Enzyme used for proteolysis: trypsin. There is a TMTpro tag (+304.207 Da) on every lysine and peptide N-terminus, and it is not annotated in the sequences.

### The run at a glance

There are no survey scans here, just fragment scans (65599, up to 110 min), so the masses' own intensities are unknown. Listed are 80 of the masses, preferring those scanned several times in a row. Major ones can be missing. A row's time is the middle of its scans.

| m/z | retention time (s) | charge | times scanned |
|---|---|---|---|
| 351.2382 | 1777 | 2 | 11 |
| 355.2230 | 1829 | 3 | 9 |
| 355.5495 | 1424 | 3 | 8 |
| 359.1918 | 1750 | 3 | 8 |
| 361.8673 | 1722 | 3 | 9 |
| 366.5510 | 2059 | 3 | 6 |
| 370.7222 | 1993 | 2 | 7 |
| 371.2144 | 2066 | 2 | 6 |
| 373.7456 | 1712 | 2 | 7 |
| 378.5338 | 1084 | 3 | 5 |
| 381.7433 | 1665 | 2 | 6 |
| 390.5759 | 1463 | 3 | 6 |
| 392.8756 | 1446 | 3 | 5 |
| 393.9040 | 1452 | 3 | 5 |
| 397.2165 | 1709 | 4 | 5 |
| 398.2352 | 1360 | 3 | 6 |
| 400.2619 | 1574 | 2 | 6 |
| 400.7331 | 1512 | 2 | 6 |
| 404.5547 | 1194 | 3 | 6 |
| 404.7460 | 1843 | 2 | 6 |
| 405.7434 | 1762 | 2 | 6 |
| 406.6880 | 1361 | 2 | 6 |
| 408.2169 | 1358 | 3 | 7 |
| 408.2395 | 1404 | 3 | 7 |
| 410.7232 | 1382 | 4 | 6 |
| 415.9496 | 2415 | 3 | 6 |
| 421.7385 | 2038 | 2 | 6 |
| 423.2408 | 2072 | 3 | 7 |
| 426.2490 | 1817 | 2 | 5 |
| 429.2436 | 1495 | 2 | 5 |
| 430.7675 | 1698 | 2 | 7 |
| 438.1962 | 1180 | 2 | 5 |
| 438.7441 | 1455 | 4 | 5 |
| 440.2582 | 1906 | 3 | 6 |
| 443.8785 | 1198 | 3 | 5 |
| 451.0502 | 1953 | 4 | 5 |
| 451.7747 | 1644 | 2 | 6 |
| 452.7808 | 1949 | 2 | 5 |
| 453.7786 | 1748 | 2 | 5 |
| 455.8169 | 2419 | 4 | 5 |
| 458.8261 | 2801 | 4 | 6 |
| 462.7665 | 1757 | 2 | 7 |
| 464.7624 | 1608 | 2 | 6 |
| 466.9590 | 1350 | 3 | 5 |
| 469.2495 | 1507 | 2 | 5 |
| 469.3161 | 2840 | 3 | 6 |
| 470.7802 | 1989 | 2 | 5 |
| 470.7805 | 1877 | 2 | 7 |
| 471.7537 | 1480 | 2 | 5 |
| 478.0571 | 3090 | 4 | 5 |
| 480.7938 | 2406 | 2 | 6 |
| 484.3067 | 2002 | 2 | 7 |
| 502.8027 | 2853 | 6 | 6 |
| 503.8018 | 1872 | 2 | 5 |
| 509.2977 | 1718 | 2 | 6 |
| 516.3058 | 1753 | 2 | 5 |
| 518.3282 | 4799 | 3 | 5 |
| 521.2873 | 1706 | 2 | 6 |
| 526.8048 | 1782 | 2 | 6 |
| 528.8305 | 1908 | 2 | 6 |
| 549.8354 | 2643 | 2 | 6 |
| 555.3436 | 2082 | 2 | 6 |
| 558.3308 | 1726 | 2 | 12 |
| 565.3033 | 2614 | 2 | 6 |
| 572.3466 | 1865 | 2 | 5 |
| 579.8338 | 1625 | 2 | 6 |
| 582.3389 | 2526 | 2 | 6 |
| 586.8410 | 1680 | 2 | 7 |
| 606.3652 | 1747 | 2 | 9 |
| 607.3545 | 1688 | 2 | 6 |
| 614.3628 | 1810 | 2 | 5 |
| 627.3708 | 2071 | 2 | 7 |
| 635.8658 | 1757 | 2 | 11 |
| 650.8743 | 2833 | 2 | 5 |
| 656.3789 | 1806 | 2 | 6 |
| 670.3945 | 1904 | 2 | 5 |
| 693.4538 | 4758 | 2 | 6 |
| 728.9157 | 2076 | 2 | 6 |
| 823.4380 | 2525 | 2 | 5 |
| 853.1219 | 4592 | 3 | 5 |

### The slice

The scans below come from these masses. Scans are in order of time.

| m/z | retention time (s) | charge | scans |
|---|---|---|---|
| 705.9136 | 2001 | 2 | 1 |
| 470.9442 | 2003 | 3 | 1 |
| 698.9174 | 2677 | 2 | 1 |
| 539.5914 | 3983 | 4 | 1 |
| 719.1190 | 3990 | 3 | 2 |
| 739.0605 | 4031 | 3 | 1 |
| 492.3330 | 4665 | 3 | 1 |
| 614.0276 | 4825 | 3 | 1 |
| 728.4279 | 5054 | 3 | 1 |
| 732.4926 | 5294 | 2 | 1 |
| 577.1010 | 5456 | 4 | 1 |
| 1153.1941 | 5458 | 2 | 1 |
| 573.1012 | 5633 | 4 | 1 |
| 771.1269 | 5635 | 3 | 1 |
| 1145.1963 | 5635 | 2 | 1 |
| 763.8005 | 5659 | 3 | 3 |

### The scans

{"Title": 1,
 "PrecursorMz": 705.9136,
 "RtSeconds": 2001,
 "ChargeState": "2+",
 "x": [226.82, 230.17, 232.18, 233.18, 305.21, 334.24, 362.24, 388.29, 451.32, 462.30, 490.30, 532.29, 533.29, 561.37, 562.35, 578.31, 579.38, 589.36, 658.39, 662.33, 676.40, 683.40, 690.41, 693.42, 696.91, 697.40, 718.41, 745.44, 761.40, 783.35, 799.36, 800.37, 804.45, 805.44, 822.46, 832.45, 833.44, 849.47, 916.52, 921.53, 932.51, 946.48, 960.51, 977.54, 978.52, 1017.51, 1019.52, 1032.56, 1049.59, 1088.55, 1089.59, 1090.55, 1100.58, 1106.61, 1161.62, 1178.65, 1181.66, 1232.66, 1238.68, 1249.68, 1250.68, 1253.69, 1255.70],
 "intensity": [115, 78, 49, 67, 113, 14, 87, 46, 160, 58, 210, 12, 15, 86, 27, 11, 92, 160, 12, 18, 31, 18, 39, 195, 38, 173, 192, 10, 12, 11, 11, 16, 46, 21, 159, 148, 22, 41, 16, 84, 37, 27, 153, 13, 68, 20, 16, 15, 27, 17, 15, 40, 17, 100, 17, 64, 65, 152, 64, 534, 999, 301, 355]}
Top candidate: GQVENQK
Confidence in the match: very high
Peak assignments:
cleaved tag: 305.21
a1+: 334.24
b1+: 362.24
y1+: 451.32
a2+: 462.30
b2+: 490.30
a3+: 561.37
y2-NH3+: 562.35
y2+: 579.38
b3+: 589.36
y3-NH3+: 676.40
a4+: 690.41
y3+: 693.42
precursor-H2O++: 696.91
precursor-NH3++: 697.40
b4+: 718.41
y4-H2O+: 804.45
y4-NH3+: 805.44
y4+: 822.46
b5+: 832.45
y5+: 921.53
a6+: 932.51
b6+: 960.51
y6-NH3+: 1032.56
y6+: 1049.59

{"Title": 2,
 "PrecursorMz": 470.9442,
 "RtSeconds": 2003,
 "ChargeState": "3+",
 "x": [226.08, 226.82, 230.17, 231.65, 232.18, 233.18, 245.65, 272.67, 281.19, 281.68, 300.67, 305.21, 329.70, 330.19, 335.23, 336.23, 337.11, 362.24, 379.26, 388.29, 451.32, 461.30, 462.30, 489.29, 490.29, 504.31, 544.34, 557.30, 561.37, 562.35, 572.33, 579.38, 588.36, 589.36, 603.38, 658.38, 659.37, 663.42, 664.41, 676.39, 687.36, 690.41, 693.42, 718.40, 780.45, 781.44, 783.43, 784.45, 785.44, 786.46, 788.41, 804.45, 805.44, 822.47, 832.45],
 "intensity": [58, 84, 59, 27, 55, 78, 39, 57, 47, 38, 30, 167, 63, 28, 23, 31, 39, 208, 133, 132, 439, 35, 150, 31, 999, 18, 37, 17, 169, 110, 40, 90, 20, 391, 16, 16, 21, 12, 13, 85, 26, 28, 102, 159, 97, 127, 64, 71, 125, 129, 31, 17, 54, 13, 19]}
Same neutral mass as scan 1, in a different charge state and at about the same time. The peaks in common include scan 1's b2+, b3+, b4+, b5+, y1+, y2+, y3+ and y4+.
Top candidate: GQVENQK
Confidence in the match: very high
Peak assignments:
y2-NH3++: 281.68
cleaved tag: 305.21
b1+: 362.24
y1+: 451.32
a2+: 462.30
b2+: 490.29
a3+: 561.37
y2-NH3+: 562.35
b3-NH3+: 572.33
y2+: 579.38
b3+: 589.36
y3-NH3+: 676.39
a4+: 690.41
y3+: 693.42
b4+: 718.40
y4-H2O+: 804.45
y4-NH3+: 805.44
y4+: 822.47
b5+: 832.45

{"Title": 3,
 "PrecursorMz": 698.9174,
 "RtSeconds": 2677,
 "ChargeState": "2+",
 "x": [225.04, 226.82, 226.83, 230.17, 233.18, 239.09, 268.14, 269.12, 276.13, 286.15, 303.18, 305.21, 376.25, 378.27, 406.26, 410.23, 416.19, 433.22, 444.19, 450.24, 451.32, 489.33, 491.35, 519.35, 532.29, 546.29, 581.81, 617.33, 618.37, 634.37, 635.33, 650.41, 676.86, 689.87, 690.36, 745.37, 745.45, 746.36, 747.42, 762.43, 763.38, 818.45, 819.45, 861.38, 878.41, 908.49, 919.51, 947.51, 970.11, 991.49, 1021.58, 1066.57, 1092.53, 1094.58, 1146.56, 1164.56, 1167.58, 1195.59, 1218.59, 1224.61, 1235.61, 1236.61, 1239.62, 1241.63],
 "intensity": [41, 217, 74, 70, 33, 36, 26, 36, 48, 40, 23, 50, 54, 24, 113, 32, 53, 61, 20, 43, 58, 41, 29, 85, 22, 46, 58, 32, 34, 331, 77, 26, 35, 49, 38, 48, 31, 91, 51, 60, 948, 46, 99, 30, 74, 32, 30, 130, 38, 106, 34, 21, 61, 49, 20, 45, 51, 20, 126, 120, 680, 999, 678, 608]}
Top candidate: AIEEAQK
Confidence in the match: high
Peak assignments:
cleaved tag: 305.21
b1+: 376.25
y1+: 451.32
b2+: 489.33
b3+: 618.37
y3+: 650.41
b4+: 747.42
y4-NH3+: 762.43
b5+: 818.45
y5+: 908.49
y6+: 1021.58
Another precursor seems to contribute: TLDQGQFQR (2+, m/z 698.88): y2+ 303.18, y3+ 450.24, b2+ 519.35, b3+ 634.37, y5+ 635.33, y6+ 763.38, b5+ 819.45, b6+ 947.51, y8+ 991.49, b7+ 1094.58

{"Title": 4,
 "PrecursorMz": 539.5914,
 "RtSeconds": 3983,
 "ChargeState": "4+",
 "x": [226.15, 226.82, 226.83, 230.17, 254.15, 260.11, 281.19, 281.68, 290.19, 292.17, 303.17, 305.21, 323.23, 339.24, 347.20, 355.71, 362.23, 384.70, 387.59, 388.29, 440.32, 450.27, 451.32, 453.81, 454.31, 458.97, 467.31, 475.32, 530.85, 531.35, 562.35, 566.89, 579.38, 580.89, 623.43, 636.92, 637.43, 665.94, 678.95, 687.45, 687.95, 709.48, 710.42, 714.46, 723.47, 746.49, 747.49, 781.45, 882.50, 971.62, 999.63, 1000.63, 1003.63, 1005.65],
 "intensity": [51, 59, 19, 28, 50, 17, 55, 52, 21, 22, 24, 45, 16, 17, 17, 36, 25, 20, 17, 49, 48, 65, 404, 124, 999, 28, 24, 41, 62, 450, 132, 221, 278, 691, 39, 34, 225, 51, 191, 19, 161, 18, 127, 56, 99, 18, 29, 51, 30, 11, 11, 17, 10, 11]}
Top candidate: GIKPGVITAMQK
Confidence in the match: very high
Peak assignments:
internal PGV: 254.15
internal MQ: 260.11
y2-NH3++: 281.68
y2++: 290.19
cleaved tag: 305.21
y3-NH3++: 347.20
y3++: 355.71
b1+: 362.23
y1+: 451.32
b3++: 454.31
b2+: 475.32
b5++: 531.35
y2-NH3+: 562.35
y2+: 579.38
b6++: 580.89
b7++: 637.43
b8-H2O++: 678.95
b8++: 687.95
y3+: 710.42
b9-H2O++: 714.46
b9++: 723.47
y4+: 781.45
y5+: 882.50

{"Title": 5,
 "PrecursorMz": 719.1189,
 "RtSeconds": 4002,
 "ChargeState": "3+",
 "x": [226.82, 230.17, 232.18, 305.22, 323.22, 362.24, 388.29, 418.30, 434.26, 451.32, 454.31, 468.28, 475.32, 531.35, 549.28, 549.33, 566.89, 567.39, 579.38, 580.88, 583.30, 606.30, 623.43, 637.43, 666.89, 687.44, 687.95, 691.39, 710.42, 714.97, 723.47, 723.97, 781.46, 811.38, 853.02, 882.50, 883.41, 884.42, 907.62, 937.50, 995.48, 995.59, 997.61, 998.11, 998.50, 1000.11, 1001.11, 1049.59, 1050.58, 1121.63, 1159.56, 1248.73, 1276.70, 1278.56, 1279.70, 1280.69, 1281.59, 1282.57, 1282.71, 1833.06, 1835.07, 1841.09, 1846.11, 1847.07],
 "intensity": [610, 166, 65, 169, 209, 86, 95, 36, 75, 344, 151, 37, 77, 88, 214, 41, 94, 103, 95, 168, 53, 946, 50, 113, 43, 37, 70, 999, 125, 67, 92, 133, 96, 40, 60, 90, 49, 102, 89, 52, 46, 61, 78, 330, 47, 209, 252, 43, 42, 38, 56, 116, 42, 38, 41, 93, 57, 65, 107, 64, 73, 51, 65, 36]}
The same neutral mass as scan 4, in a different charge state and at about the same time. Recurring here: that scan's b7++, b8++, b9++, y1+, y2+, y3+, y4+ and y5+.
Top candidate: GIKPGVITAMQK
Confidence in the match: very high
Peak assignments:
cleaved tag: 305.22
b1+: 362.24
y1+: 451.32
b3++: 454.31
internal PGVIT: 468.28
b2+: 475.32
b5++: 531.35
y2+: 579.38
b6++: 580.88
b7++: 637.43
b8++: 687.95
y3+: 710.42
b9++: 723.47
b9++ iso1: 723.97
y4+: 781.46
b11++: 853.02
y5+: 882.50
b3+: 907.62
y6+: 995.59
y9+: 1248.73

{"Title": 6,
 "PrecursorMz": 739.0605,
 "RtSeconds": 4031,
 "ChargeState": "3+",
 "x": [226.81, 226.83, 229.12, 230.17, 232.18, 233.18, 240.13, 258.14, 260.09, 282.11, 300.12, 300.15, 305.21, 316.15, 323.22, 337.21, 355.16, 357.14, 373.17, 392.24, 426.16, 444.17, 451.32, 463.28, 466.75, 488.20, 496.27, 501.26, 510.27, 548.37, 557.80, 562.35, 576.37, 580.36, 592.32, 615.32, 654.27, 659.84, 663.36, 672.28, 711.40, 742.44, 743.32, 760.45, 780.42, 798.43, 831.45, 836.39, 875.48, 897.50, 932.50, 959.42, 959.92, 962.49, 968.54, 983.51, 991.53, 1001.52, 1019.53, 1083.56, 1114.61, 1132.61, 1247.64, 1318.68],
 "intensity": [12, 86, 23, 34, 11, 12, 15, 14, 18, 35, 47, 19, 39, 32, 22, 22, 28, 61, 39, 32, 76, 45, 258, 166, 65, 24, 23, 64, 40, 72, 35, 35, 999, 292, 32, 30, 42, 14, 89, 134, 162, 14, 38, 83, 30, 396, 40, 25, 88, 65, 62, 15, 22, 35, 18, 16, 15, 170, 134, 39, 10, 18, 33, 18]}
Top candidate: SALPSDGSIDAVSMEK
Confidence in the match: very high
Peak assignments:
internal ID: 229.12
internal GSI-H2O: 240.13
internal GSI: 258.14
internal SDG: 260.09
internal PSD-H2O: 282.11
internal PSD: 300.12
internal IDA: 300.15
cleaved tag: 305.21
internal SID: 316.15
internal PSDG: 357.14
internal DGSI: 373.17
b1+: 392.24
internal PSDGS: 444.17
y1+: 451.32
b2+: 463.28
a3+: 548.37
y2-H2O+: 562.35
b3+: 576.37
y2+: 580.36
y3+: 711.40
b5-H2O+: 742.44
b5+: 760.45
y4-H2O+: 780.42
y4+: 798.43
b6+: 875.48
y5+: 897.50
b7+: 932.50
y6+: 968.54
a8+: 991.53
b8-H2O+: 1001.52
b8+: 1019.53
y7+: 1083.56
b9-H2O+: 1114.61
b9+: 1132.61
b10+: 1247.64
b11+: 1318.68

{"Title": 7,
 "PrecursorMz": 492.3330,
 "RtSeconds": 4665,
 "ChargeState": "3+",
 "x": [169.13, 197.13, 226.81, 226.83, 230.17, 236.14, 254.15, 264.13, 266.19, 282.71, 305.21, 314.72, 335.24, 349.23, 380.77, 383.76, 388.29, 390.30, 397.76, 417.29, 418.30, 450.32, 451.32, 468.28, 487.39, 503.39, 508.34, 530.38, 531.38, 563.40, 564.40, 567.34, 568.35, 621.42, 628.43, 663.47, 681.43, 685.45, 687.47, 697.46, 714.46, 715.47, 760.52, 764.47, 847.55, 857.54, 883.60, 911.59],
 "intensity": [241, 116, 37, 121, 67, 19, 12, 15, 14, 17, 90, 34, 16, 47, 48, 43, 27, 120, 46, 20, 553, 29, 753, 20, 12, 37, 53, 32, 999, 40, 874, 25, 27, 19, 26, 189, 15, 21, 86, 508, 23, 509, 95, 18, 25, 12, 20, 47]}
Top candidate: ILPSPVIK
Confidence in the match: very high
Peak assignments:
internal PV-CO: 169.13
internal PV: 197.13
y2++: 282.71
cleaved tag: 305.21
y4++: 380.77
a1+: 390.30
b1+: 418.30
y1+: 451.32
a2+: 503.39
b2+: 531.38
y2+: 564.40
b3+: 628.43
y3+: 663.47
a4+: 687.47
b4-H2O+: 697.46
b4+: 715.47
y4+: 760.52
y5+: 847.55
a6+: 883.60
b6+: 911.59

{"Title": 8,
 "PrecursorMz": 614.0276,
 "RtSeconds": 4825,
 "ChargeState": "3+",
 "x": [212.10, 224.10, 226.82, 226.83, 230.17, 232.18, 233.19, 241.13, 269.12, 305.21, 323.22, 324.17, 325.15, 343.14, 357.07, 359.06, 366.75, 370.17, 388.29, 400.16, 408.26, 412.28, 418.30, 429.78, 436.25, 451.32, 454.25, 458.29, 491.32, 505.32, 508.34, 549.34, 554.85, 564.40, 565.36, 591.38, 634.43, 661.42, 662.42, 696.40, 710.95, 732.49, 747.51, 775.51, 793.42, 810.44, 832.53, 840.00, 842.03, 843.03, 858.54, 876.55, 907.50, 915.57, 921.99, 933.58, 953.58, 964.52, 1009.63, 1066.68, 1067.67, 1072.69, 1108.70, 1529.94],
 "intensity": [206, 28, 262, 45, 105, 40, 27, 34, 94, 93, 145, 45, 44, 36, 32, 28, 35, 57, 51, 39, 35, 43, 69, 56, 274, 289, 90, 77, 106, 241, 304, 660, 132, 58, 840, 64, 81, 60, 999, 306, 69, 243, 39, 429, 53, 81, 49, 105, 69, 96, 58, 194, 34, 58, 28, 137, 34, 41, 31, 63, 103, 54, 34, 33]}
Top candidate: MLIITGPNMGGK
Confidence in the match: very high
Peak assignments:
internal PN: 212.10
internal GPN: 269.12
cleaved tag: 305.21
internal PNM: 343.14
internal TGPN: 370.17
internal GPNM: 400.16
a1+: 408.26
b1+: 436.25
y1+: 451.32
y6++: 454.25
y2+: 508.34
b2+: 549.34
y3+: 565.36
a3+: 634.43
b3+: 662.42
y4+: 696.40
a4+: 747.51
b4+: 775.51
y5-NH3+: 793.42
y5+: 810.44
b5-H2O+: 858.54
b5+: 876.55
y6+: 907.50
b6-H2O+: 915.57
b6+: 933.58
y7+: 964.52

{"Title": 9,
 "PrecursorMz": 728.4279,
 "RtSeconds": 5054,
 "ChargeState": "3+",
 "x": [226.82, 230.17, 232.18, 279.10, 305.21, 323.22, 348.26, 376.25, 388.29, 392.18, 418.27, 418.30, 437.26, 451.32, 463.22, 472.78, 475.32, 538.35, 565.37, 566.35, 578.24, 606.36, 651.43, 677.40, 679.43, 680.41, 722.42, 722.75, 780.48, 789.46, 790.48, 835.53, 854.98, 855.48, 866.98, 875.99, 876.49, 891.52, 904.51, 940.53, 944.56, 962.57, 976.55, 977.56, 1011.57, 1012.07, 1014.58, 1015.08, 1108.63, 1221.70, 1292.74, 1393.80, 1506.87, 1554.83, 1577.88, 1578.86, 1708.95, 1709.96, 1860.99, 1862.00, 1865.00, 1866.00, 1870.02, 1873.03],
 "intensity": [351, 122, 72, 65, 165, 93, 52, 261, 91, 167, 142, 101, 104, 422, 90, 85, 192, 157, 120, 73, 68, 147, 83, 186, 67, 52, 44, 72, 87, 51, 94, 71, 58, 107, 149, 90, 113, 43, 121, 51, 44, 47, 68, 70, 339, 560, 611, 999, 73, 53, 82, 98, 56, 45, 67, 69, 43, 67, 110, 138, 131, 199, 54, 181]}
Top candidate: AVMALTALASDRIDK
Confidence in the match: very high
Peak assignments:
cleaved tag: 305.21
a1+: 348.26
b1+: 376.25
y4++: 418.27
y1+: 451.32
b2+: 475.32
y2+: 566.35
b3+: 606.36
b4+: 677.40
y3+: 679.43
precursor-H2O+++: 722.42
precursor-NH3+++: 722.75
y12++: 789.46
b5+: 790.48
y4+: 835.53
y13++: 854.98
y13++ iso1: 855.48
b14++: 866.98
b6+: 891.52
y14++: 904.51
b7-H2O+: 944.56
b7+: 962.57
y7+: 1108.63
y8+: 1221.70
y9+: 1292.74
y10+: 1393.80
y11+: 1506.87
y13+: 1708.95
y13+ iso1: 1709.96

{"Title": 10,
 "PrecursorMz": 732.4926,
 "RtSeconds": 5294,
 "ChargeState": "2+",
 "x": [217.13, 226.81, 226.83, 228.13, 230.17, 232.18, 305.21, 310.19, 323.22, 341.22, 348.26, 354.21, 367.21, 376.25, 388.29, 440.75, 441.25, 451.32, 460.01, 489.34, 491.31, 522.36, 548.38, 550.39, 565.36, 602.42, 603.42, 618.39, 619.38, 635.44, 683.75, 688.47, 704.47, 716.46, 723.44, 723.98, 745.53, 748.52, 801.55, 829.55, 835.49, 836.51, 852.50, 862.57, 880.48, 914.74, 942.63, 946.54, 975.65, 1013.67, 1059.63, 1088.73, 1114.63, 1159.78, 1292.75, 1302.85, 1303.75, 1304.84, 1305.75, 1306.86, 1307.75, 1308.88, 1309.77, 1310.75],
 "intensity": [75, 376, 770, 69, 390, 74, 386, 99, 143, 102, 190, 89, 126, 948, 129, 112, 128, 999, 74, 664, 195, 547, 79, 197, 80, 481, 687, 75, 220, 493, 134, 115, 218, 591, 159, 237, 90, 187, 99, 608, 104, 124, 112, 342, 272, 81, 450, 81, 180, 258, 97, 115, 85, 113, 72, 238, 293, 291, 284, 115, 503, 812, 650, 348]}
Top candidate: ALLNLLAK
Confidence in the match: very high
Peak assignments:
internal LN: 228.13
cleaved tag: 305.21
internal LLN: 341.22
a1+: 348.26
b1+: 376.25
y1+: 451.32
b2+: 489.34
y2+: 522.36
b3+: 602.42
y3+: 635.44
a4+: 688.47
b4+: 716.46
precursor-NH3++: 723.98
y4+: 748.52
a5+: 801.55
b5+: 829.55
y5+: 862.57
b6+: 942.63
y6+: 975.65
b7+: 1013.67
y7+: 1088.73

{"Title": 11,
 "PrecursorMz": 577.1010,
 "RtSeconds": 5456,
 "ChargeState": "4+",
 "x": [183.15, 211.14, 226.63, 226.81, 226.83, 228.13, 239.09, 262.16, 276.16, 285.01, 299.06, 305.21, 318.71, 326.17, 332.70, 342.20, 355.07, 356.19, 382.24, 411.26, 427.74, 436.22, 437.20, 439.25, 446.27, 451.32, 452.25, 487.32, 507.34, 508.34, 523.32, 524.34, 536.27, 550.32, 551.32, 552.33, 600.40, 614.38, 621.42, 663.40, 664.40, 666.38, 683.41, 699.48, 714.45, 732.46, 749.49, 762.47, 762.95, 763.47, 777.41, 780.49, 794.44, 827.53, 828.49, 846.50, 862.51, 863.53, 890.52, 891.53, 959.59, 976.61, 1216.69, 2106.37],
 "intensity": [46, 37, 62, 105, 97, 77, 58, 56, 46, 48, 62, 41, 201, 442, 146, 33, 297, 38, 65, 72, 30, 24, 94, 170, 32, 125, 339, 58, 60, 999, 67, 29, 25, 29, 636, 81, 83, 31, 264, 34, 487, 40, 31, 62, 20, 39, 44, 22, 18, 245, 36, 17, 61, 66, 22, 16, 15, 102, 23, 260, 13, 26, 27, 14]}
Top candidate: M[Oxidation]VIVQPLDLLNQIGK
Confidence in the match: very high
Peak assignments:
internal PL-CO: 183.15
internal PL: 211.14
internal VQ: 228.13
cleaved tag: 305.21
internal PLD: 326.17
internal LDL: 342.20
internal LNQ: 356.19
internal PLDL: 439.25
y1+: 451.32
b1+: 452.25
b2-CH4SO+: 487.32
y2+: 508.34
a2+: 523.32
b2+: 551.32
b3-CH4SO+: 600.40
y3+: 621.42
b3+: 664.40
internal PLDLLN: 666.38
b4-CH4SO+: 699.48
y4-NH3+: 732.46
y4+: 749.49
y11-H2O++: 762.95
b4+: 763.47
b5-CH4SO+: 827.53
y5-NH3+: 846.50
y5+: 863.53
b5+: 891.53
y6-NH3+: 959.59
y6+: 976.61
b8+: 1216.69

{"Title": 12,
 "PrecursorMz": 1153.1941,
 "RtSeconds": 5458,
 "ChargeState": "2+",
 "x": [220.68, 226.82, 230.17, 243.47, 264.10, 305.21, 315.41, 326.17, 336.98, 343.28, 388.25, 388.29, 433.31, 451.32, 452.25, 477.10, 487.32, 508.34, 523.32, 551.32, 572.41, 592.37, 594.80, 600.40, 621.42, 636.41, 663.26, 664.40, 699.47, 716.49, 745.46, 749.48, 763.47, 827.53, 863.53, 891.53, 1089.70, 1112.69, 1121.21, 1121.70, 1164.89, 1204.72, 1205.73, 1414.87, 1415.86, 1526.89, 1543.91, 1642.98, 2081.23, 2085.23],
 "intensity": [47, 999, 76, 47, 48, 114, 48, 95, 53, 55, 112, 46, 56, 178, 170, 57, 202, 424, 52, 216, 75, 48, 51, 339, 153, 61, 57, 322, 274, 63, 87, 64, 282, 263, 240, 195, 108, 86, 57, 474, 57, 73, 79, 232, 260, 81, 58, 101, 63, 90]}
The same neutral mass as scan 11, at another charge and at about the same time. Shared peaks include that scan's b3+, b4+, b5+, y1+, y2+, y3+, y4+ and y5+.
Top candidate: M[Oxidation]VIVQPLDLLNQIGK
Confidence in the match: very high
Peak assignments:
cleaved tag: 305.21
internal PLD: 326.17
y1-H2O+: 433.31
y1+: 451.32
b1+: 452.25
b2-CH4SO+: 487.32
y2+: 508.34
a2+: 523.32
b2+: 551.32
b3-CH4SO+: 600.40
y3+: 621.42
a3+: 636.41
b3+: 664.40
b4-CH4SO+: 699.47
b4-H2O+: 745.46
y4+: 749.48
b4+: 763.47
b5-CH4SO+: 827.53
y5+: 863.53
b5+: 891.53
y7+: 1089.70
y8+: 1204.72
y8+ iso1: 1205.73
y10+: 1414.87

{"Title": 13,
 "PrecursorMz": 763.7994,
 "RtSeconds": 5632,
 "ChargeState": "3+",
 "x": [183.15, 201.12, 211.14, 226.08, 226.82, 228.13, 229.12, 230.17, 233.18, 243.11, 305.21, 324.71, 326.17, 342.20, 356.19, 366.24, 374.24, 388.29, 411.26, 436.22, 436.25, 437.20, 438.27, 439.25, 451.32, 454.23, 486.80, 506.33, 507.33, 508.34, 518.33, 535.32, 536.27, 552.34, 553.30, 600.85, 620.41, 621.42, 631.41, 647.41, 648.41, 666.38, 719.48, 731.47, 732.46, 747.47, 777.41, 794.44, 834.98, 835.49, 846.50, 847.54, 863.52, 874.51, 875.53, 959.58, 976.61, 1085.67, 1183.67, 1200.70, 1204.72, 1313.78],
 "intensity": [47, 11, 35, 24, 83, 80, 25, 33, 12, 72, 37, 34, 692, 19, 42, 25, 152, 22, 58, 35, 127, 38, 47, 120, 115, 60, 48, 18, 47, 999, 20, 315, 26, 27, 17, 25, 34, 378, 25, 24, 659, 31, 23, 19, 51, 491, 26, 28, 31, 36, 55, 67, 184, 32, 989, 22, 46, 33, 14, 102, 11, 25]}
Relative to scan 12, this peptide measures about 16.00 Da lighter. Recurring here: scan 12's y1+, y2+, y3+, y5+ and y8+. Shifted by that mass: scan 12's b1+ to 436.25, b2+ to 535.32, b3+ to 648.41, b4+ to 747.47, b5+ to 875.53.
Top candidate: MVIVQPLDLLNQIGK
Confidence in the match: very high
Peak assignments:
internal PL-CO: 183.15
internal LD-CO: 201.12
internal PL: 211.14
internal VQ: 228.13
internal LD: 229.12
internal NQ: 243.11
cleaved tag: 305.21
internal PLD: 326.17
internal LDL: 342.20
internal LNQ: 356.19
b1+: 436.25
internal IVQP: 438.27
internal PLDL: 439.25
y1+: 451.32
internal QPLD: 454.23
y2+: 508.34
b2+: 535.32
internal PLDLL: 552.34
a3+: 620.41
y3+: 621.42
b3+: 648.41
internal PLDLLN: 666.38
a4+: 719.48
y4-H2O+: 731.47
y4-NH3+: 732.46
b4+: 747.47
y5-NH3+: 846.50
a5+: 847.54
y5+: 863.52
b5+: 875.53
y6-NH3+: 959.58
y6+: 976.61
b7+: 1085.67
b8-NH3+: 1183.67
b8+: 1200.70
y8+: 1204.72
b9+: 1313.78

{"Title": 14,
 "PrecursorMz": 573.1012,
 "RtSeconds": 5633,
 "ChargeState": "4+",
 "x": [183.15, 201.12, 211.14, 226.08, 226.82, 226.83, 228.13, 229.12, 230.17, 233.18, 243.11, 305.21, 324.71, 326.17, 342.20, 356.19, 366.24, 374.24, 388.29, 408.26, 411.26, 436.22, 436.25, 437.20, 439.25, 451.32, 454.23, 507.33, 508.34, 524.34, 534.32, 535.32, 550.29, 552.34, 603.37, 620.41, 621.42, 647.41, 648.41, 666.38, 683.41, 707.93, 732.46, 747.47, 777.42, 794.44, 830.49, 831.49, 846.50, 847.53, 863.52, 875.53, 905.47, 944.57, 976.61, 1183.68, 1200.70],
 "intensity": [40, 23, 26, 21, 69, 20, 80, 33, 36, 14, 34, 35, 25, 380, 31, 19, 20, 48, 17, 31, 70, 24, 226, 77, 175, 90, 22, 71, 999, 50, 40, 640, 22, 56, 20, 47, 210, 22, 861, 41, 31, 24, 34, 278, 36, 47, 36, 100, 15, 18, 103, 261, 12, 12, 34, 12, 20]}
Same neutral mass as scan 13, at another charge and at about the same time. Shared peaks include that scan's b4+, b5+, b8+, y1+, y2+, y3+, y5+ and y6+.
Top candidate: MVIVQPLDLLNQIGK
Confidence in the match: very high
Peak assignments:
internal PL-CO: 183.15
internal LD-CO: 201.12
internal PL: 211.14
internal VQ: 228.13
internal LD: 229.12
internal NQ: 243.11
cleaved tag: 305.21
internal PLD: 326.17
internal LDL: 342.20
internal LNQ: 356.19
a1+: 408.26
b1+: 436.25
internal PLDL: 439.25
y1+: 451.32
internal QPLD: 454.23
a2+: 507.33
y2+: 508.34
b2+: 535.32
internal PLDLL: 552.34
a3+: 620.41
y3+: 621.42
b3+: 648.41
internal PLDLLN: 666.38
y10++: 707.93
y4-NH3+: 732.46
b4+: 747.47
y5-NH3+: 846.50
a5+: 847.53
y5+: 863.52
b5+: 875.53
y6+: 976.61
b8-NH3+: 1183.68
b8+: 1200.70

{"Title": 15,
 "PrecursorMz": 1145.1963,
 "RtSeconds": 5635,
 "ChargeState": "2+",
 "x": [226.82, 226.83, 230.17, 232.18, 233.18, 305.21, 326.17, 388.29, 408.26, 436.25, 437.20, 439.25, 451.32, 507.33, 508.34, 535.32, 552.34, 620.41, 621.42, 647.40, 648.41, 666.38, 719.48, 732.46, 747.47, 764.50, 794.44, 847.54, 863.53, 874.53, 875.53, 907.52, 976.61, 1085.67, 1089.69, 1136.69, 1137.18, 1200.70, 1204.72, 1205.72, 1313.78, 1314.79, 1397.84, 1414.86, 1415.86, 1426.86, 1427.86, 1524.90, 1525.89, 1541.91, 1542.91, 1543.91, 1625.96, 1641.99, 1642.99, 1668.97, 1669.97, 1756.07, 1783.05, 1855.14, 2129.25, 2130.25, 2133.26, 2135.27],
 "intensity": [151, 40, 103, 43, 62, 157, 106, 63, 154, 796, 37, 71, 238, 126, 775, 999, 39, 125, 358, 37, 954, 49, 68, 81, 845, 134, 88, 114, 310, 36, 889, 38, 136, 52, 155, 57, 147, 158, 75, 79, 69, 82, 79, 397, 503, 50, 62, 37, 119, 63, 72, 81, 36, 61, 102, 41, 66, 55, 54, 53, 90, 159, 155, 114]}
The same neutral mass as scan 13, at another charge and at about the same time. Shared peaks include scan 13's b8+, b9+, y1+, y2+, y3+, y5+, y6+ and y8+.
Top candidate: MVIVQPLDLLNQIGK
Confidence in the match: very high
Peak assignments:
cleaved tag: 305.21
internal PLD: 326.17
a1+: 408.26
b1+: 436.25
internal PLDL: 439.25
y1+: 451.32
a2+: 507.33
y2+: 508.34
b2+: 535.32
internal PLDLL: 552.34
a3+: 620.41
y3+: 621.42
b3+: 648.41
internal PLDLLN: 666.38
a4+: 719.48
y4-NH3+: 732.46
b4+: 747.47
a5+: 847.54
y5+: 863.53
b5+: 875.53
y6+: 976.61
b7+: 1085.67
y7+: 1089.69
precursor-NH3++: 1136.69
precursor-NH3++ iso1: 1137.18
b8+: 1200.70
y8+: 1204.72
y8+ iso1: 1205.72
b9+: 1313.78
b9+ iso1: 1314.79
y10-NH3+: 1397.84
y10+: 1414.86
y10+ iso1: 1415.86
b10+: 1426.86
b10+ iso1: 1427.86
y11-H2O+: 1524.90
y11-NH3+: 1525.89
y11+: 1542.91
y11+ iso1: 1543.91
y12+: 1641.99
y12+ iso1: 1642.99
b12+: 1668.97
b12+ iso1: 1669.97

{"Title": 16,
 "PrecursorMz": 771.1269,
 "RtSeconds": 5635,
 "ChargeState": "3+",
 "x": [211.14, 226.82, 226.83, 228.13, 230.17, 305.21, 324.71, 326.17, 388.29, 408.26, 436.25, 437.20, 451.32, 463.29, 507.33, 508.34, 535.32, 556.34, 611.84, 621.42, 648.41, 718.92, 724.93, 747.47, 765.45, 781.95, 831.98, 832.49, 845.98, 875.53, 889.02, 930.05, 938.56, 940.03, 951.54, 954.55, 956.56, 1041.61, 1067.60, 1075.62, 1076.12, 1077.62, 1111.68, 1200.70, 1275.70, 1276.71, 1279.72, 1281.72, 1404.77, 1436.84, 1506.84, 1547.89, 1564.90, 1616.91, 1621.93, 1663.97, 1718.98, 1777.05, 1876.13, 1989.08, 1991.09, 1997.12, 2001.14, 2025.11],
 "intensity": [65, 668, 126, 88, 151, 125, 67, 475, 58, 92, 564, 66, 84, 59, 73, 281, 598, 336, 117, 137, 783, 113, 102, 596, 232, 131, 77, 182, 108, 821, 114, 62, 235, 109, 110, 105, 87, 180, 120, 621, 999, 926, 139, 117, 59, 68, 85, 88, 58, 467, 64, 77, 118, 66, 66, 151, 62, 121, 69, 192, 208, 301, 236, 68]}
Top candidate: no peptide assigned

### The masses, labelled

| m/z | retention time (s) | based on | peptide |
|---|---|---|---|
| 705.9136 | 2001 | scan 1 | GQVENQK |
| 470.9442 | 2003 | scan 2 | GQVENQK |
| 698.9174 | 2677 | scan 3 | AIEEAQK |
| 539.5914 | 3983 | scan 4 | GIKPGVITAMQK |
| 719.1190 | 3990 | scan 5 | GIKPGVITAMQK |
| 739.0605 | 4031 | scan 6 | SALPSDGSIDAVSMEK |
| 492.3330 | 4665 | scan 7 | ILPSPVIK |
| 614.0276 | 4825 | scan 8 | MLIITGPNMGGK |
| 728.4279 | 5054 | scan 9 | AVMALTALASDRIDK |
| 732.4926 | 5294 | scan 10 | ALLNLLAK |
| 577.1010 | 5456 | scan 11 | M[Oxidation]VIVQPLDLLNQIGK |
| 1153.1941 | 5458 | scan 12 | M[Oxidation]VIVQPLDLLNQIGK |
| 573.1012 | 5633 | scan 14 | MVIVQPLDLLNQIGK |
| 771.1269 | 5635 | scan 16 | no label |
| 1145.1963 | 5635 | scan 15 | MVIVQPLDLLNQIGK |
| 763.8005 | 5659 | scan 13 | MVIVQPLDLLNQIGK |